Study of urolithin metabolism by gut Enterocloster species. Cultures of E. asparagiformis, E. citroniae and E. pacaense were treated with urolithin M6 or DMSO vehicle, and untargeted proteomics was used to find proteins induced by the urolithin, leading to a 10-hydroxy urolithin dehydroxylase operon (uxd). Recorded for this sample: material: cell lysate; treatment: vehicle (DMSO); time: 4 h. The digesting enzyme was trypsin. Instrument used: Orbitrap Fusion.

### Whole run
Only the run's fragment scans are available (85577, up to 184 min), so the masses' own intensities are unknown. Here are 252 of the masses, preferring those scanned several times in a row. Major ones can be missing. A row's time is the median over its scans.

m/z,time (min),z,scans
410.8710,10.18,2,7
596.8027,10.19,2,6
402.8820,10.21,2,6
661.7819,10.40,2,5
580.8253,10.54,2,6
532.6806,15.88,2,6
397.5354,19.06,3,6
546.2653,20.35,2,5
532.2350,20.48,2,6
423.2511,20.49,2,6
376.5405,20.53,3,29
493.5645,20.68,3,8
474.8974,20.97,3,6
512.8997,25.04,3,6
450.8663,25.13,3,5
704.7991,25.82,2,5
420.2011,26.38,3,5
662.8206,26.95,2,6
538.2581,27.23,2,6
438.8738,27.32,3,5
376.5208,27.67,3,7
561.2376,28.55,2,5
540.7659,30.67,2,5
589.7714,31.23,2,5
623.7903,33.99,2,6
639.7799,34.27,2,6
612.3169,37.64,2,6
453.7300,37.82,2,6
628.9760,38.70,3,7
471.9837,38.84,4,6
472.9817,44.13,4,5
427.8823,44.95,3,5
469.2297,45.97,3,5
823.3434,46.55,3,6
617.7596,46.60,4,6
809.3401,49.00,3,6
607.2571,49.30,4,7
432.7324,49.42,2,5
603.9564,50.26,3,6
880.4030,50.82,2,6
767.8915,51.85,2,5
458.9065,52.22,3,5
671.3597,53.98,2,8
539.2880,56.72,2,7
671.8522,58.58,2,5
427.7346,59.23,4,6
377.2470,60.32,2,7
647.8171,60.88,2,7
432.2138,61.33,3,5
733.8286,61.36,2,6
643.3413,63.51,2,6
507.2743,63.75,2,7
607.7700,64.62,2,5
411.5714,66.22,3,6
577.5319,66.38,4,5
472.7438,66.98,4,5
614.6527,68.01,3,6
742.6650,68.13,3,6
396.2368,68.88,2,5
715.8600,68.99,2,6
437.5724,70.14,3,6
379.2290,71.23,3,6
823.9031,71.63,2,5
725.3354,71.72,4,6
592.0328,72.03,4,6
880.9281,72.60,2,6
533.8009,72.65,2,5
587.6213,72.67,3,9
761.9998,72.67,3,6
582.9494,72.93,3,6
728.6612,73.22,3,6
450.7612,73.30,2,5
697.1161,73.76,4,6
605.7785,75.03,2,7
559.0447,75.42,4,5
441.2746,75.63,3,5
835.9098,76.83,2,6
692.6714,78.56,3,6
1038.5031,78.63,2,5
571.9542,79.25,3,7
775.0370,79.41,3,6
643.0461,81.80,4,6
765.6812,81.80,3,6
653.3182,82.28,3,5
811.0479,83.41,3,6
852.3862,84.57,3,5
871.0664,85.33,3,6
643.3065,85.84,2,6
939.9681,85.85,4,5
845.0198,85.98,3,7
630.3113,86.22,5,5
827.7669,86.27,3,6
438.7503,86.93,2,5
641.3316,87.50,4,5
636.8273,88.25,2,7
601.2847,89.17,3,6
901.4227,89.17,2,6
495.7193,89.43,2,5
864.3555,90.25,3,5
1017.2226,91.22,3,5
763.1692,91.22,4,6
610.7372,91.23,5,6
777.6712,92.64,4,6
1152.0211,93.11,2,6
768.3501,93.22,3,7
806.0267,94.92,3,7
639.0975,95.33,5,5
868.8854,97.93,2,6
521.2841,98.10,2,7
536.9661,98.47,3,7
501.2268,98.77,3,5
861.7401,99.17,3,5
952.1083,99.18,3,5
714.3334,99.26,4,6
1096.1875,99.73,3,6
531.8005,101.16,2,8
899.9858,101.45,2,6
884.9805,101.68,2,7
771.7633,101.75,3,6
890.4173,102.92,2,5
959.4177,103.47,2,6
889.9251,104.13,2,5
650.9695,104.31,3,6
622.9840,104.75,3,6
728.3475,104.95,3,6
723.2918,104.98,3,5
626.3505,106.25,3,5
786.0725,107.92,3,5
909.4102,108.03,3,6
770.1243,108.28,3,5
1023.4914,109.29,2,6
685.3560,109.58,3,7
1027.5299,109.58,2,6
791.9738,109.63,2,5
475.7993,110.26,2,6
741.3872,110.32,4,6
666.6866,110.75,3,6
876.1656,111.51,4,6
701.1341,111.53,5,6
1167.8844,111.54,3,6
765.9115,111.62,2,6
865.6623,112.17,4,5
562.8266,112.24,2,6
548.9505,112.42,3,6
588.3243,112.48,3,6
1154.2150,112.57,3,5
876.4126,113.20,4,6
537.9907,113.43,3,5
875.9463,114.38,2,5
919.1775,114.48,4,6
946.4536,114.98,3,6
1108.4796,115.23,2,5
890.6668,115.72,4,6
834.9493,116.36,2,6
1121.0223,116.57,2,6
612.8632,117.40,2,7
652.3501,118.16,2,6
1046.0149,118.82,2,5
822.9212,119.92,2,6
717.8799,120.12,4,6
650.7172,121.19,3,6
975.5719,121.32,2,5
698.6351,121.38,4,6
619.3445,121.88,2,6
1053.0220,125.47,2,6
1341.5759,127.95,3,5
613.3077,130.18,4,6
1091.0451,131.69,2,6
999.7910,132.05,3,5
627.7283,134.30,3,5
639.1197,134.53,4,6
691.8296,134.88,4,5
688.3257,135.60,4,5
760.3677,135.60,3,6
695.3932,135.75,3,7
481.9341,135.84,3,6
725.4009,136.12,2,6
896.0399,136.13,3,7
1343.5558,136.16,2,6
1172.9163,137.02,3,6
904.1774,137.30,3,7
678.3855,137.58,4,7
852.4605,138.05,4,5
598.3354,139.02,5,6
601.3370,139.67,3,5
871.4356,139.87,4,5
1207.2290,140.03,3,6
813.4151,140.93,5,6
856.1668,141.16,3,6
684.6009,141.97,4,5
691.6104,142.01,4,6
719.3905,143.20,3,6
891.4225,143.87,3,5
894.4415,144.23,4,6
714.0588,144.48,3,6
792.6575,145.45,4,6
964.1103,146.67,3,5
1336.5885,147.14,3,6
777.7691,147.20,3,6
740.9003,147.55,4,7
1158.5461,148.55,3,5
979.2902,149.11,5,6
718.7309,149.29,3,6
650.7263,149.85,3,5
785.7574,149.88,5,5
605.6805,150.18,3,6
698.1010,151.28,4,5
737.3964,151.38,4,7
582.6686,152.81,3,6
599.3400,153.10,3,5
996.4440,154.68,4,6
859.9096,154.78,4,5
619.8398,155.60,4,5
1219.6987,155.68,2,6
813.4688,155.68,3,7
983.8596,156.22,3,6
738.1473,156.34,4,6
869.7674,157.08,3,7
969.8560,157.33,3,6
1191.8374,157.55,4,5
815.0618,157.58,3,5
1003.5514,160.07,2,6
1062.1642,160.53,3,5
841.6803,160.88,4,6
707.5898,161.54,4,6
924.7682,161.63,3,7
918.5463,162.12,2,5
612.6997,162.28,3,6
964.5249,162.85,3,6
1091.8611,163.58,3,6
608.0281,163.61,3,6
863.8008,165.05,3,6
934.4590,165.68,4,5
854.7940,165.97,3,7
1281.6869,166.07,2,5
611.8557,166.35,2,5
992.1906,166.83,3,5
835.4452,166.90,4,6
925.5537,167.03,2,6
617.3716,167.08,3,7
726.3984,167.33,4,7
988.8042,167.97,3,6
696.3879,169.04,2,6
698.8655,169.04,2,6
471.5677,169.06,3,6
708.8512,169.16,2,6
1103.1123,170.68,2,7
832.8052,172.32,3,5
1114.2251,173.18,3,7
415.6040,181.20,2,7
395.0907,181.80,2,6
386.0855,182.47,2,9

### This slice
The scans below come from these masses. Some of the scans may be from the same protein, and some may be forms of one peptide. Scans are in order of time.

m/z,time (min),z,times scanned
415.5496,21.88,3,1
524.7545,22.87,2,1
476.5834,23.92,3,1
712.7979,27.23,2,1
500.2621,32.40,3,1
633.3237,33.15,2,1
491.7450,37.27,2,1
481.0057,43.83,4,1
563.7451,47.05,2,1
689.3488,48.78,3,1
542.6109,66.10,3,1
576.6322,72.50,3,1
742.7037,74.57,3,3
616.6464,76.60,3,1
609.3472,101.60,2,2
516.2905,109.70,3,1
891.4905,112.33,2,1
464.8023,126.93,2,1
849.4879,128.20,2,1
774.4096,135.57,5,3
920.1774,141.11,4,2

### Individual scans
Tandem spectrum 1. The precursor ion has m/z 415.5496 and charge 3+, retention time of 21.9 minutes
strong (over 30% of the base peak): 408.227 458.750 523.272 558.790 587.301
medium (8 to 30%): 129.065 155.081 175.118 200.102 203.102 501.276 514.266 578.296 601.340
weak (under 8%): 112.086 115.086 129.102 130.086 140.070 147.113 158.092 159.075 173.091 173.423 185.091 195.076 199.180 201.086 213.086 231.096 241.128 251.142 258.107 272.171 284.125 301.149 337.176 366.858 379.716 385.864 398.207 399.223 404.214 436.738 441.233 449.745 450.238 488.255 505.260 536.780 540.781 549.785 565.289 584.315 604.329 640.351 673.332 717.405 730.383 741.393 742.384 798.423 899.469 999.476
Interpreted peaks: immonium R-17 = 112.09; b2 = 129.07; y1-17 = 158.09; int(TG) = 159.08; int(AE-28) = 173.09; y1 = 175.12; b3 = 200.10; int(AE) = 201.09; int(ET-28) = 203.10; int(ET-18) = 213.09; int(ET) = 231.10; y5^2 = 251.14; int(GAE) = 258.11; y7^2 = 379.72; y8-18^2 = 399.22; y8^2 = 408.23; y9-18^2 = 449.75; y9-17^2 = 450.24; y9^2 = 458.75; y5 = 501.28; y10-18^2 = 514.27; y10^2 = 523.27; y11-18^2 = 549.79; y11^2 = 558.79; y12-18^2 = 578.30; y12^2 = 587.30; y6-17 = 640.35; y7-17 = 741.39; y8-17 = 798.42; y9-17 = 899.47; b11 = 999.48
Candidates, best first:
  AGAETGTRPTGAR [99%]

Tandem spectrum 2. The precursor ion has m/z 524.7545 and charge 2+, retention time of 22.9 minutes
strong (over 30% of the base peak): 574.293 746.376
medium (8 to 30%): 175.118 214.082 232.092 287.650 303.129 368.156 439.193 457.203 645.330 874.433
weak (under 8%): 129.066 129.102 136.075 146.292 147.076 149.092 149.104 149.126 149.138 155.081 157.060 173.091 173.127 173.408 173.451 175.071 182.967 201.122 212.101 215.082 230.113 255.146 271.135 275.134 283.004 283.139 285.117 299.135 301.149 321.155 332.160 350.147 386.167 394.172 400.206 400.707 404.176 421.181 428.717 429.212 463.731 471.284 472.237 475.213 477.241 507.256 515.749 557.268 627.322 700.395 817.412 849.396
Interpreted peaks: int(GA) = 129.07; a2 = 147.08; int(PG) = 155.08; b2-18 = 157.06; int(AT) = 173.09; b2 = 175.07; y1 = 175.12; int(GAT-18) = 212.10; b3-18 = 214.08; int(GAT) = 230.11; b3 = 232.09; a4 = 275.13; b4-18 = 285.12; y6^2 = 287.65; int(PGSG) = 299.14; int(GATA) = 301.15; b4 = 303.13; b5-18 = 386.17; y9-18^2 = 400.21; b5 = 404.18; y10-18^2 = 428.72; y10-17^2 = 429.21; b6-18 = 457.20; b6 = 475.21; y5 = 477.24; prec-18^2 = 515.75; y6-17 = 557.27; y6 = 574.29; y7-18 = 627.32; y7 = 645.33; y8 = 746.38; y9 = 817.41; y10 = 874.43
Candidates, best first:
  SSGATAPGSGTR [99%]

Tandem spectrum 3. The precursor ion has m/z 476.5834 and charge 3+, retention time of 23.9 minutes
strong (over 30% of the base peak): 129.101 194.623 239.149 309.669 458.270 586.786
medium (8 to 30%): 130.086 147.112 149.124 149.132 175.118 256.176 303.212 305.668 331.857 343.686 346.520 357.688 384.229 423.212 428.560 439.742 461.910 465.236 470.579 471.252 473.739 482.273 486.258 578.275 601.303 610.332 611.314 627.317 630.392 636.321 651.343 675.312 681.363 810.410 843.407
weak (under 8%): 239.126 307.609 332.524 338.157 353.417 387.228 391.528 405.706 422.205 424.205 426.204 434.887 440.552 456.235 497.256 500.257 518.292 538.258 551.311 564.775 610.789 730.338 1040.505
Interpreted peaks: y1 = 175.12; y3^2 = 194.62; b2-17 = 239.15; b2 = 256.18; b5^2 = 305.67; y5^2 = 309.67; y10^3 = 391.53; b7^2 = 405.71; b8^2 = 456.24; b4-17 = 465.24; prec-18^3 = 470.58; y8^2 = 473.74; b4 = 482.27; y4-17 = 500.26; y9^2 = 538.26; y10-17^2 = 578.28; y10^2 = 586.79; y5-17 = 601.30; b5 = 610.33; b11^2 = 627.32; b6 = 681.36; y6-17 = 730.34; b7 = 810.41; b9 = 1040.51
Candidates, best first:
  VRPEQAETEGRR [99%]

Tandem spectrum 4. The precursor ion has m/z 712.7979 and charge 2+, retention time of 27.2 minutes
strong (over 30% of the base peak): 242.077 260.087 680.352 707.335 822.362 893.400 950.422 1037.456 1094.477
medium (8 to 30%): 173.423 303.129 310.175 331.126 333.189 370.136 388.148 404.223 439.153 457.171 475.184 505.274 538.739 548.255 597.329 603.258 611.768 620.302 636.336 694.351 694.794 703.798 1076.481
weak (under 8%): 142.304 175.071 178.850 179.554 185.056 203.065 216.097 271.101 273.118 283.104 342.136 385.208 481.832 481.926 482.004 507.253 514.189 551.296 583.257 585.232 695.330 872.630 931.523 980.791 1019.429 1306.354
Interpreted peaks: a2 = 175.07; b2-18 = 185.06; b2 = 203.07; int(SGA) = 216.10; b3-18 = 242.08; b3 = 260.09; int(SGAG) = 273.12; a4 = 303.13; b4 = 331.13; y3 = 333.19; b5-18 = 370.14; b5 = 388.15; y4 = 404.22; b6-18 = 457.17; b6 = 475.18; y5 = 505.27; b7-18 = 514.19; y12-18^2 = 538.74; y13^2 = 583.26; b8-18 = 585.23; y14-17^2 = 603.26; y14^2 = 611.77; y6 = 620.30; prec-18^2 = 703.80; y7 = 707.34; y8 = 822.36; y9 = 893.40; y10 = 950.42; y11 = 1037.46; y12 = 1094.48
Candidates, best first:
  DSGAGSGADSDTASAR [99%]

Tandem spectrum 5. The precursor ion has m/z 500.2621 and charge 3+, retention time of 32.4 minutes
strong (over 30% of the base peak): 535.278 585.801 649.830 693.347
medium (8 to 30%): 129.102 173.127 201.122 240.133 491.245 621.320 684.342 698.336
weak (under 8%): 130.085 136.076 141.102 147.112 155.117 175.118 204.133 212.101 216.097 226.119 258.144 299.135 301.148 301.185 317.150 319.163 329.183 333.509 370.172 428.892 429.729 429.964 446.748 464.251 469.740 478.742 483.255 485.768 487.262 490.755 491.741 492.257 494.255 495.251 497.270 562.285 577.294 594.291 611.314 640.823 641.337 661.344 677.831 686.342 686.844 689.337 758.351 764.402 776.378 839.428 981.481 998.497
Interpreted peaks: a2 = 173.13; y1 = 175.12; b2 = 201.12; int(SGA) = 216.10; int(APG) = 226.12; b3-18 = 240.13; b3 = 258.14; int(PGSG) = 299.14; int(GATA) = 301.15; a4 = 301.19; b4 = 329.18; b6-18 = 483.26; y5 = 487.26; y11-18^2 = 490.76; y11-17^2 = 491.25; prec-18^3 = 494.26; y12^2 = 535.28; y13-17^2 = 577.29; y13^2 = 585.80; y14^2 = 621.32; y15-18^2 = 640.82; y15^2 = 649.83; y16-18^2 = 684.34; y16^2 = 693.35; y11-17 = 981.48
Candidates, best first:
  LSGATAPGSGGRPAGSR [99%]

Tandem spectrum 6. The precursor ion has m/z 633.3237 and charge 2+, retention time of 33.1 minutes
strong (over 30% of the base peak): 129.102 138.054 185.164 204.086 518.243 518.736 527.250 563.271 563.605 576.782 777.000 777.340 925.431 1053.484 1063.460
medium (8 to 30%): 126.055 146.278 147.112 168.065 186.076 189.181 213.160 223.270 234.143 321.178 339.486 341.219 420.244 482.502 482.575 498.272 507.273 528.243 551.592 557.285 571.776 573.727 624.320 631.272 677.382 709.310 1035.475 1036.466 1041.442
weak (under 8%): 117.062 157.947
Interpreted peaks: y1-18 = 129.10; y1 = 147.11; a2 = 185.16; b2 = 213.16; y2 = 234.14; y3 = 321.18; b3 = 341.22; y4 = 420.24; y9-18^2 = 518.24; y9-17^2 = 518.74; y9^2 = 527.25; y10^2 = 576.78; prec-18^2 = 624.32; y6 = 677.38; y8 = 925.43; y9-18 = 1035.48; y9-17 = 1036.47; y9 = 1053.48
Candidates, best first:
  LVQSC[+58.0055]KEVSSK [90%]

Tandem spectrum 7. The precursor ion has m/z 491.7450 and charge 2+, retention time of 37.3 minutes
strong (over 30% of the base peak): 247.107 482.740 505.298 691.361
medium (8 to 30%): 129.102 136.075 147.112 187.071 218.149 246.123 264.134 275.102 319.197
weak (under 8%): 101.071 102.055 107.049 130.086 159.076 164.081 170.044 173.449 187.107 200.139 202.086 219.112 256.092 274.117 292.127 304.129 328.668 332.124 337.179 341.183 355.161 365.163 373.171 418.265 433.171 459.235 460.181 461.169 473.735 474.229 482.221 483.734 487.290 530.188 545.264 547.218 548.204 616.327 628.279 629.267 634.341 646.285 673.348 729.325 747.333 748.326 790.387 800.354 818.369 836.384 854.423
Interpreted peaks: a1 = 101.07; immonium E = 102.06; y1-18 = 129.10; y1-17 = 130.09; immonium Y = 136.08; y1 = 147.11; int(GE-28) = 159.08; int(GE) = 187.07; int(SV) = 187.11; y2-18 = 200.14; y2 = 218.15; a2 = 264.13; b2-18 = 274.12; b2-17 = 275.10; b2 = 292.13; y3 = 319.20; b3-17 = 332.12; y7-18^2 = 337.18; int(GESV) = 373.17; y4 = 418.27; b4-18 = 460.18; b4-17 = 461.17; prec-18^2 = 482.74; y5-18 = 487.29; y5 = 505.30; b5-18 = 547.22; b5-17 = 548.20; y6-18 = 616.33; y6 = 634.34; b6-18 = 646.29; y7-18 = 673.35; y7 = 691.36; b7-18 = 747.33; b8-18 = 818.37; b8 = 836.38; y8 = 854.42
Candidates, best first:
  QYGESVTAK [99%]

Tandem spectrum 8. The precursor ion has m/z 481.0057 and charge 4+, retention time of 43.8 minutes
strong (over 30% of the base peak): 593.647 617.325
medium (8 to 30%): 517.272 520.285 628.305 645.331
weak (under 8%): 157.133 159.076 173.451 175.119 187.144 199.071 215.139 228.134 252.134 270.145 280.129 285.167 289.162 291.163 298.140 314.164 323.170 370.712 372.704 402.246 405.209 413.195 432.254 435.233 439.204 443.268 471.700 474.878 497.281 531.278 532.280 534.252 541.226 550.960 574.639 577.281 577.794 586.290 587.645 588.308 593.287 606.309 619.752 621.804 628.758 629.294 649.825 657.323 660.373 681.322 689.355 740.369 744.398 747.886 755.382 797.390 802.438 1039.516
Interpreted peaks: y1 = 175.12; int(PGP) = 252.13; int(GAR) = 285.17; int(PGPA) = 323.17; y7^2 = 370.71; y8^2 = 435.23; y5 = 497.28; y10^2 = 520.29; y16^3 = 550.96; y17^3 = 574.64; y11^2 = 577.79; y18^3 = 593.65; y12^2 = 606.31; y19^3 = 617.33; y13^2 = 649.83; y15^2 = 747.89
Candidates, best first:
  AAGARPVSGN[Deamidated]GLESRPGPAR [99%]

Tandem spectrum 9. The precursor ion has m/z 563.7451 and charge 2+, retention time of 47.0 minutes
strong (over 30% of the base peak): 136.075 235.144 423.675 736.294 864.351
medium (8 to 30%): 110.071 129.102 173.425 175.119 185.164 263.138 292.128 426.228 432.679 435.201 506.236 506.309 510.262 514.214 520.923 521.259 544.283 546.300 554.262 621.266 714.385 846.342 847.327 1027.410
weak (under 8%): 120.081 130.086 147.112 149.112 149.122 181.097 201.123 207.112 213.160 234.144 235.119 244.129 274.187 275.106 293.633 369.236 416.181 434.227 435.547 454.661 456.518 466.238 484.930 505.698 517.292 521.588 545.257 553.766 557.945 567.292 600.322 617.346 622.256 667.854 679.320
Interpreted peaks: immonium Y = 136.08; y1 = 175.12; a2 = 235.14; b2 = 263.14; y2 = 274.19; int(YQ) = 292.13; y7-18^2 = 423.68; y7^2 = 432.68; y3 = 435.20; y8-17^2 = 505.70; y4 = 506.24; y8^2 = 514.21; y5 = 621.27; y6 = 736.29; y7-18 = 846.34; y7-17 = 847.33; y7 = 864.35; y8 = 1027.41
Candidates, best first:
  VYQDDAC[+58.0055]VR [90%]

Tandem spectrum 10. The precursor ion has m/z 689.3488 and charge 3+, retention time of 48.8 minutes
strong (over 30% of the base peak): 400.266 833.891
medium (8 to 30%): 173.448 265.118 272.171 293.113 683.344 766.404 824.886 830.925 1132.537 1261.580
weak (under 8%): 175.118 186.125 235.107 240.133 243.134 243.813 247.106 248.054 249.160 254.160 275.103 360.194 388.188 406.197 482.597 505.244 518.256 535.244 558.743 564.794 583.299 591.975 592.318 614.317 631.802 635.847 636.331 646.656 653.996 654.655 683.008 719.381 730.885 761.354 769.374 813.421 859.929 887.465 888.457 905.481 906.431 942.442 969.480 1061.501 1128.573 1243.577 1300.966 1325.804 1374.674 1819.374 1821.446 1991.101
Interpreted peaks: y1 = 175.12; int(PAA) = 240.13; b2 = 254.16; y2 = 272.17; y3 = 400.27; b10^2 = 505.24; prec-18^3 = 683.34; b7 = 766.40; b16-18^2 = 824.89; b16^2 = 833.89
Candidates, best first:
  RPRSGPDDAGM[Oxidation]DRPAAKPR [30%]

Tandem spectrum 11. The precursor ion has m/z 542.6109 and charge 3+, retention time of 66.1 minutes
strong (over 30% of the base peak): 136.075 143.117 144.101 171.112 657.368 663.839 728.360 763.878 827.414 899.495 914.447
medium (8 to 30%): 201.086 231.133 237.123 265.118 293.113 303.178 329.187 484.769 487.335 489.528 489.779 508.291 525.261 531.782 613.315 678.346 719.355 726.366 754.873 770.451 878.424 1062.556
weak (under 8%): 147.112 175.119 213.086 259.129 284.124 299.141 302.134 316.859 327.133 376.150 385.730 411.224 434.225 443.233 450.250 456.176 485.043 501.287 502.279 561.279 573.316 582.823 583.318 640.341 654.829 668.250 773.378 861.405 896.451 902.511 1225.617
Interpreted peaks: immonium Y = 136.08; a2 = 143.12; b2 = 171.11; y1 = 175.12; int(AE) = 201.09; int(TY-28) = 237.12; int(TY) = 265.12; int(AET-18) = 284.12; int(YE) = 293.11; int(YY-28) = 299.14; int(AET) = 302.13; y2 = 303.18; int(YY) = 327.13; y5^2 = 329.19; y6^2 = 385.73; y7^2 = 450.25; int(YYE) = 456.18; y8^2 = 531.78; y9^2 = 613.32; y5-17 = 640.34; y10-18^2 = 654.83; y5 = 657.37; y10^2 = 663.84; y11-18^2 = 719.36; y11^2 = 728.36; y12-18^2 = 754.87; y12^2 = 763.88; y6 = 770.45; y7 = 899.50; y8 = 1062.56; y9 = 1225.62
Candidates, best first:
  VAETYYEIPKEQR [99%]

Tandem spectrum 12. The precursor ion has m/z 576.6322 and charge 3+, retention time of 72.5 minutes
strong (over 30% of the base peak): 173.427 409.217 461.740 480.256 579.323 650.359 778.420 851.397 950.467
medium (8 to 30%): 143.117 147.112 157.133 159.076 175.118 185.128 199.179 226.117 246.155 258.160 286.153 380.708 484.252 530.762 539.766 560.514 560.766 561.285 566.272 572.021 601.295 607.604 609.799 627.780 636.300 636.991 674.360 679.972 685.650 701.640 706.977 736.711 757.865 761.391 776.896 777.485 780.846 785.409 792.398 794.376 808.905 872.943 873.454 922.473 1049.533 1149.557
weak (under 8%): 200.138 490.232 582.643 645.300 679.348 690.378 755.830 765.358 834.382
Interpreted peaks: b2 = 159.08; y1 = 175.12; y2 = 246.16; y3 = 409.22; y4 = 480.26; b11-18^2 = 530.76; b11^2 = 539.77; b6 = 566.27; y5 = 579.32; y6 = 650.36; b7 = 679.35; y7-17 = 761.39; y15-17^2 = 776.90; y7 = 778.42; y15^2 = 785.41; b8 = 794.38; b9 = 851.40; a10 = 922.47; b10 = 950.47; y10 = 1049.53; b12 = 1149.56
Candidates, best first:
  SAGVNHLDGVQAVAYAR [99%]

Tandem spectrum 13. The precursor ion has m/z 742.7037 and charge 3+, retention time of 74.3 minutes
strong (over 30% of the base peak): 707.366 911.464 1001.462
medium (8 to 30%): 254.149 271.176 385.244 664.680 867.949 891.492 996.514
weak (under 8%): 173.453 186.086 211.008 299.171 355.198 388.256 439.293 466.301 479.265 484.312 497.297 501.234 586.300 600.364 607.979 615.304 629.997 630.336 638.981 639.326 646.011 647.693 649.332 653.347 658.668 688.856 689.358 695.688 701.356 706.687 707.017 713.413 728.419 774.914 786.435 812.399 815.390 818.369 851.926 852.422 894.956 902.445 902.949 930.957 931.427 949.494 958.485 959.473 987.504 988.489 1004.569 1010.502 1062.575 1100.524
Interpreted peaks: none made
Candidates, best first: none found

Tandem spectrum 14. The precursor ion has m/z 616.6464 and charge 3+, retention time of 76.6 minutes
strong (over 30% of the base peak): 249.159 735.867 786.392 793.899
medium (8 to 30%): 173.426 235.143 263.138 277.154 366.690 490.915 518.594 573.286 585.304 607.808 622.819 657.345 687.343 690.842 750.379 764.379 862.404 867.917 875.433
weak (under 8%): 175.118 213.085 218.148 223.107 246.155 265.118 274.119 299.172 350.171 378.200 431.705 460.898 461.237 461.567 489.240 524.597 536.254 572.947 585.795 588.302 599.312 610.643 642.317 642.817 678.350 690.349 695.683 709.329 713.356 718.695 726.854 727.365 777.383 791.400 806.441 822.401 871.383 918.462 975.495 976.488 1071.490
Interpreted peaks: y1 = 175.12; y2 = 246.16; a2 = 249.16; int(YT) = 265.12; b2 = 277.15; int(NLA) = 299.17; y7^2 = 366.69; b3 = 378.20; y14^3 = 490.92; y15^3 = 524.60; y11^2 = 573.29; prec-18^3 = 610.64; y12^2 = 622.82; y13^2 = 687.34; y14-18^2 = 726.85; y14^2 = 735.87; b14-18^2 = 764.38; y15-18^2 = 777.38; y15^2 = 786.39; y16^2 = 867.92
Candidates, best first:
  IYTPEVNLADDRASGAR [99%]

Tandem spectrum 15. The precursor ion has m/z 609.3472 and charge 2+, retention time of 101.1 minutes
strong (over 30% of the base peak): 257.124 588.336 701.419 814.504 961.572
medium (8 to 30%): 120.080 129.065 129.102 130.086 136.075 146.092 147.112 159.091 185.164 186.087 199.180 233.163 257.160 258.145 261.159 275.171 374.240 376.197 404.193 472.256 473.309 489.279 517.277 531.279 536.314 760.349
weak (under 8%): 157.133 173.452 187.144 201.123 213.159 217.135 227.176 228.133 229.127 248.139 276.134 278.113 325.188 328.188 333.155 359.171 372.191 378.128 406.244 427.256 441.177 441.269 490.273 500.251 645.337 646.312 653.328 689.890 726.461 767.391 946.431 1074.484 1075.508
Interpreted peaks: immonium F = 120.08; b2 = 129.07; y1-18 = 129.10; y1-17 = 130.09; y1 = 147.11; int(GQ) = 186.09; int(LI-28) = 199.18; int(LI) = 227.18; int(VQ) = 228.13; a3 = 229.13; int(FL-28) = 233.16; int(QF-28) = 248.14; b3 = 257.12; y2-18 = 257.16; y2-17 = 258.15; int(FL) = 261.16; y2 = 275.17; int(QF) = 276.13; int(IDV) = 328.19; int(GQF) = 333.16; y3 = 374.24; a4 = 376.20; b4 = 404.19; int(IDVV) = 427.26; int(LIDV) = 441.27; y4 = 473.31; a5 = 489.28; b5-17 = 500.25; b5 = 517.28; y9-18^2 = 536.31; y5 = 588.34; y6 = 701.42; y7 = 814.50; y8 = 961.57
Candidates, best first:
  AGQFLIDVVQK [99%]

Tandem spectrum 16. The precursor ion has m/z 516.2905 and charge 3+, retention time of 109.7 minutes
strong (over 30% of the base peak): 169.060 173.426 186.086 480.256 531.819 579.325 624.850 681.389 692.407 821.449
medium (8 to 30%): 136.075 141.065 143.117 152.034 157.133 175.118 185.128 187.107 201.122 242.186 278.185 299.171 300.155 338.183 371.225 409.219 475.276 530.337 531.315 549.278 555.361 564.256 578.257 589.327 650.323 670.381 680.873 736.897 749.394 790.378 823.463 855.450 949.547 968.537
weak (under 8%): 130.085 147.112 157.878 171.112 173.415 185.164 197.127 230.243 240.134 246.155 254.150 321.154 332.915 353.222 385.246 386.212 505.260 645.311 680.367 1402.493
Interpreted peaks: immonium Y = 136.08; int(VA-28) = 143.12; int(IA-28) = 157.13; b2-17 = 169.06; int(VA) = 171.11; y1 = 175.12; int(IA) = 185.13; b2 = 186.09; int(LK) = 242.19; b3 = 299.17; int(IAD) = 300.16; y2-17 = 321.15; y2 = 338.18; int(LKE) = 371.23; y3 = 409.22; y8^2 = 475.28; y4 = 480.26; y9^2 = 531.82; y5 = 579.33; y10^2 = 589.33; y11^2 = 624.85; y12^2 = 681.39; y6 = 692.41; y13-17^2 = 736.90; y7 = 821.45; b8 = 855.45; y8 = 949.55; b9 = 968.54
Candidates, best first:
  GQIADLKELVAAYR [99%]

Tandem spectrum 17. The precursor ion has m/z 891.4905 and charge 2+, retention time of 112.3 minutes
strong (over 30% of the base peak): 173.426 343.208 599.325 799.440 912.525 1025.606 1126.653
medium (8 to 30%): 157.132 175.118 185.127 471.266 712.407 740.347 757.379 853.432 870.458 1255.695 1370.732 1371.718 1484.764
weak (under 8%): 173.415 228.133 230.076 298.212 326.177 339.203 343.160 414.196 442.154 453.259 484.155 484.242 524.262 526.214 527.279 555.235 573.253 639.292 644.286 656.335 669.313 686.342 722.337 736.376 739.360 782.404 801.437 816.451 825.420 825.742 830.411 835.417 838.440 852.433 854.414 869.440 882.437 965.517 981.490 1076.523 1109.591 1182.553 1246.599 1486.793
Interpreted peaks: a2 = 157.13; y1 = 175.12; b2 = 185.13; int(LN) = 228.13; int(ND) = 230.08; b3 = 298.21; y3-17 = 326.18; int(LND) = 343.16; y3 = 343.21; int(ALND) = 414.20; y4 = 471.27; b5 = 527.28; y5 = 599.33; b6-17 = 639.29; y6 = 712.41; b7-18 = 739.36; b7-17 = 740.35; y7 = 799.44; b8-17 = 853.43; b8 = 870.46; y8 = 912.53; y9 = 1025.61; y10 = 1126.65; y11 = 1255.70; y12 = 1370.73; y13 = 1484.76
Candidates, best first:
  LALNDETLLSIQQPAR [99%]

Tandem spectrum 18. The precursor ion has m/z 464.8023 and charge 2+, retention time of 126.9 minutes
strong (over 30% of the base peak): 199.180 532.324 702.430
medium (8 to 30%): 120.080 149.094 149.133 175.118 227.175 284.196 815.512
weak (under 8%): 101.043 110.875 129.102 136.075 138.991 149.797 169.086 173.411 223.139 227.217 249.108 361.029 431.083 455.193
Interpreted peaks: immonium F = 120.08; y1 = 175.12; a2 = 199.18; b2 = 227.18; b3 = 284.20; y4 = 532.32; y6 = 702.43; y7 = 815.51
Candidates, best first:
  ILGLPFIR [99%]

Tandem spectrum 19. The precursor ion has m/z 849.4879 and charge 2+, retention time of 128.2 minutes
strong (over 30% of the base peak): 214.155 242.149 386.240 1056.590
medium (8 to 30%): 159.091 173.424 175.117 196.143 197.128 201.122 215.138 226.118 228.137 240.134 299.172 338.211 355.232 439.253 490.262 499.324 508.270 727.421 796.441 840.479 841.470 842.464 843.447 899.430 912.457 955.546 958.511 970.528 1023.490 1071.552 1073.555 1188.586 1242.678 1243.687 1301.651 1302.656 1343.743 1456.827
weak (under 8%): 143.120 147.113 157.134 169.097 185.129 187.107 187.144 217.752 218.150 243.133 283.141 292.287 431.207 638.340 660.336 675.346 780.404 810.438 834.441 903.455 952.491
Interpreted peaks: y1 = 147.11; int(PA) = 169.10; int(SV) = 187.11; int(LT-28) = 187.14; int(LT-18) = 197.13; y2-17 = 201.12; a2 = 214.16; int(LT) = 215.14; y2 = 218.15; int(PAA) = 240.13; b2 = 242.15; b3-17 = 338.21; b3 = 355.23; y4 = 386.24; b4-17 = 439.25; y5 = 499.32; prec-18^2 = 840.48; y8 = 842.46; y9 = 955.55; y10 = 1056.59; y13 = 1343.74; y14 = 1456.83
Candidates, best first:
  QILTSVTLDDIIPAAK [99%]

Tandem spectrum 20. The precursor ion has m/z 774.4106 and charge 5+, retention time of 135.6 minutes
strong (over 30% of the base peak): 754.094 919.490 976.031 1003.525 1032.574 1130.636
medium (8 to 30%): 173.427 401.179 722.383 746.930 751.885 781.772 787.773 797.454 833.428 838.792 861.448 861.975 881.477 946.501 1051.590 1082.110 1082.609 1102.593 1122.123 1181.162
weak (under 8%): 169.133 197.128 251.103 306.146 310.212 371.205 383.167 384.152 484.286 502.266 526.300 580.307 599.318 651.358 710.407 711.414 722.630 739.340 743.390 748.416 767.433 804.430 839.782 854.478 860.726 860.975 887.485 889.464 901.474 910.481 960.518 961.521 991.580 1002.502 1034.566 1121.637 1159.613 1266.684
Interpreted peaks: none made
Candidates, best first: unknown

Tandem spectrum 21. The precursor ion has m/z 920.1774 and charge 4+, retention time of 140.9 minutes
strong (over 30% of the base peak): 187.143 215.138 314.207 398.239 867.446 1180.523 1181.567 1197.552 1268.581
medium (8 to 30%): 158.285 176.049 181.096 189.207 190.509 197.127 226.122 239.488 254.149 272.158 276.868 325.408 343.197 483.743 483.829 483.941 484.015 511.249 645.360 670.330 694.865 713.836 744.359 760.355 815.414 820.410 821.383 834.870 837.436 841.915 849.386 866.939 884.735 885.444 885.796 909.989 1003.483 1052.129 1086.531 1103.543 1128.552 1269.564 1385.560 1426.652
Interpreted peaks: none made
Candidates, best first: unassigned

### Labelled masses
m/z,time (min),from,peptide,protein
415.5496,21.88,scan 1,AGAETGTRPTGAR,LCP family protein required for cell wall assembly (A0ABV2FXB9)
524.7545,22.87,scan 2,SSGATAPGSGTR,LCP family protein required for cell wall assembly (A0ABV2FXB9)
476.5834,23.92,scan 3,VRPEQAETEGRR,LCP family protein required for cell wall assembly (A0ABV2FXB9)
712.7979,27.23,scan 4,DSGAGSGADSDTASAR,LCP family protein required for cell wall assembly (A0ABV2FXB9)
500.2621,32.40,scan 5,LSGATAPGSGGRPAGSR,LCP family protein required for cell wall assembly (A0ABV2FXB9)
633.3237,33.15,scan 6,LVQSC[+58.0055]KEVSSK,fbp
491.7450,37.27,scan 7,QYGESVTAK,Glucokinase (A0ABV1D6L3)
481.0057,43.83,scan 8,AAGARPVSGN[Deamidated]GLESRPGPAR,LCP family protein required for cell wall assembly (A0ABV2FXB9)
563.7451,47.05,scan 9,VYQDDAC[+58.0055]VR,fbp
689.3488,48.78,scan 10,RPRSGPDDAGM[Oxidation]DRPAAKPR (only a guess),"LCP family protein required for cell wall assembly (A0ABV2FXB9), if the peptide is right"
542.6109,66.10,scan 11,VAETYYEIPKEQR,Radical SAM domain protein (C0D9K1)
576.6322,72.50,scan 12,SAGVNHLDGVQAVAYAR,LCP family protein required for cell wall assembly (A0ABV2FXB9)
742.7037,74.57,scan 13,unlabelled,-
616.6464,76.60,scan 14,IYTPEVNLADDRASGAR,LCP family protein required for cell wall assembly (A0ABV2FXB9)
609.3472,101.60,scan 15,AGQFLIDVVQK,Glucokinase (A0ABV1D6L3)
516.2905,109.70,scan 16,GQIADLKELVAAYR,fbp
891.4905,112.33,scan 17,LALNDETLLSIQQPAR,Radical SAM domain protein (C0D9K1)
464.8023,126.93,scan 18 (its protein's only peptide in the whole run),ILGLPFIR,DUF1385 domain-containing protein (C0CU62) (rests on one peptide)
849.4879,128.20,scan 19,QILTSVTLDDIIPAAK,LCP family protein required for cell wall assembly (A0ABV2FXB9)
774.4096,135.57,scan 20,unlabelled,-
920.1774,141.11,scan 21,unlabelled,-

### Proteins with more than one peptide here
- Scans 1, 2, 3, 4, 5, 8, 12, 14 and 19: 9 peptides of LCP family protein required for cell wall assembly (ABID13_002304, A0ABV2FXB9, Enterocloster citroniae). These scans cover residues 24-39, 67-78, 92-111, 127-155, 195-207, 225-241, 469-485 and 528-543 of its 798 residues. Scan 10 may belong here too.
- Scans 6, 9 and 16: 3 peptides of Fructose-1,6-bisphosphatase class 3 (fbp, A0AA41K5S7, Enterocloster citroniae). These scans cover residues 114-124, 273-281 and 623-636 of its 645 residues.
- Scans 7 and 15: 2 peptides of Glucokinase (WMQ36_11615, A0ABV1D6L3, Enterocloster hominis). These scans cover residues 213-221 and 270-280 of its 314 residues.
- Scans 11 and 17: 2 peptides of Radical SAM domain protein (CLOSTASPAR_05951, C0D9K1, [Clostridium] asparagiforme). These scans cover residues 4-19 and 431-443 of its 542 residues.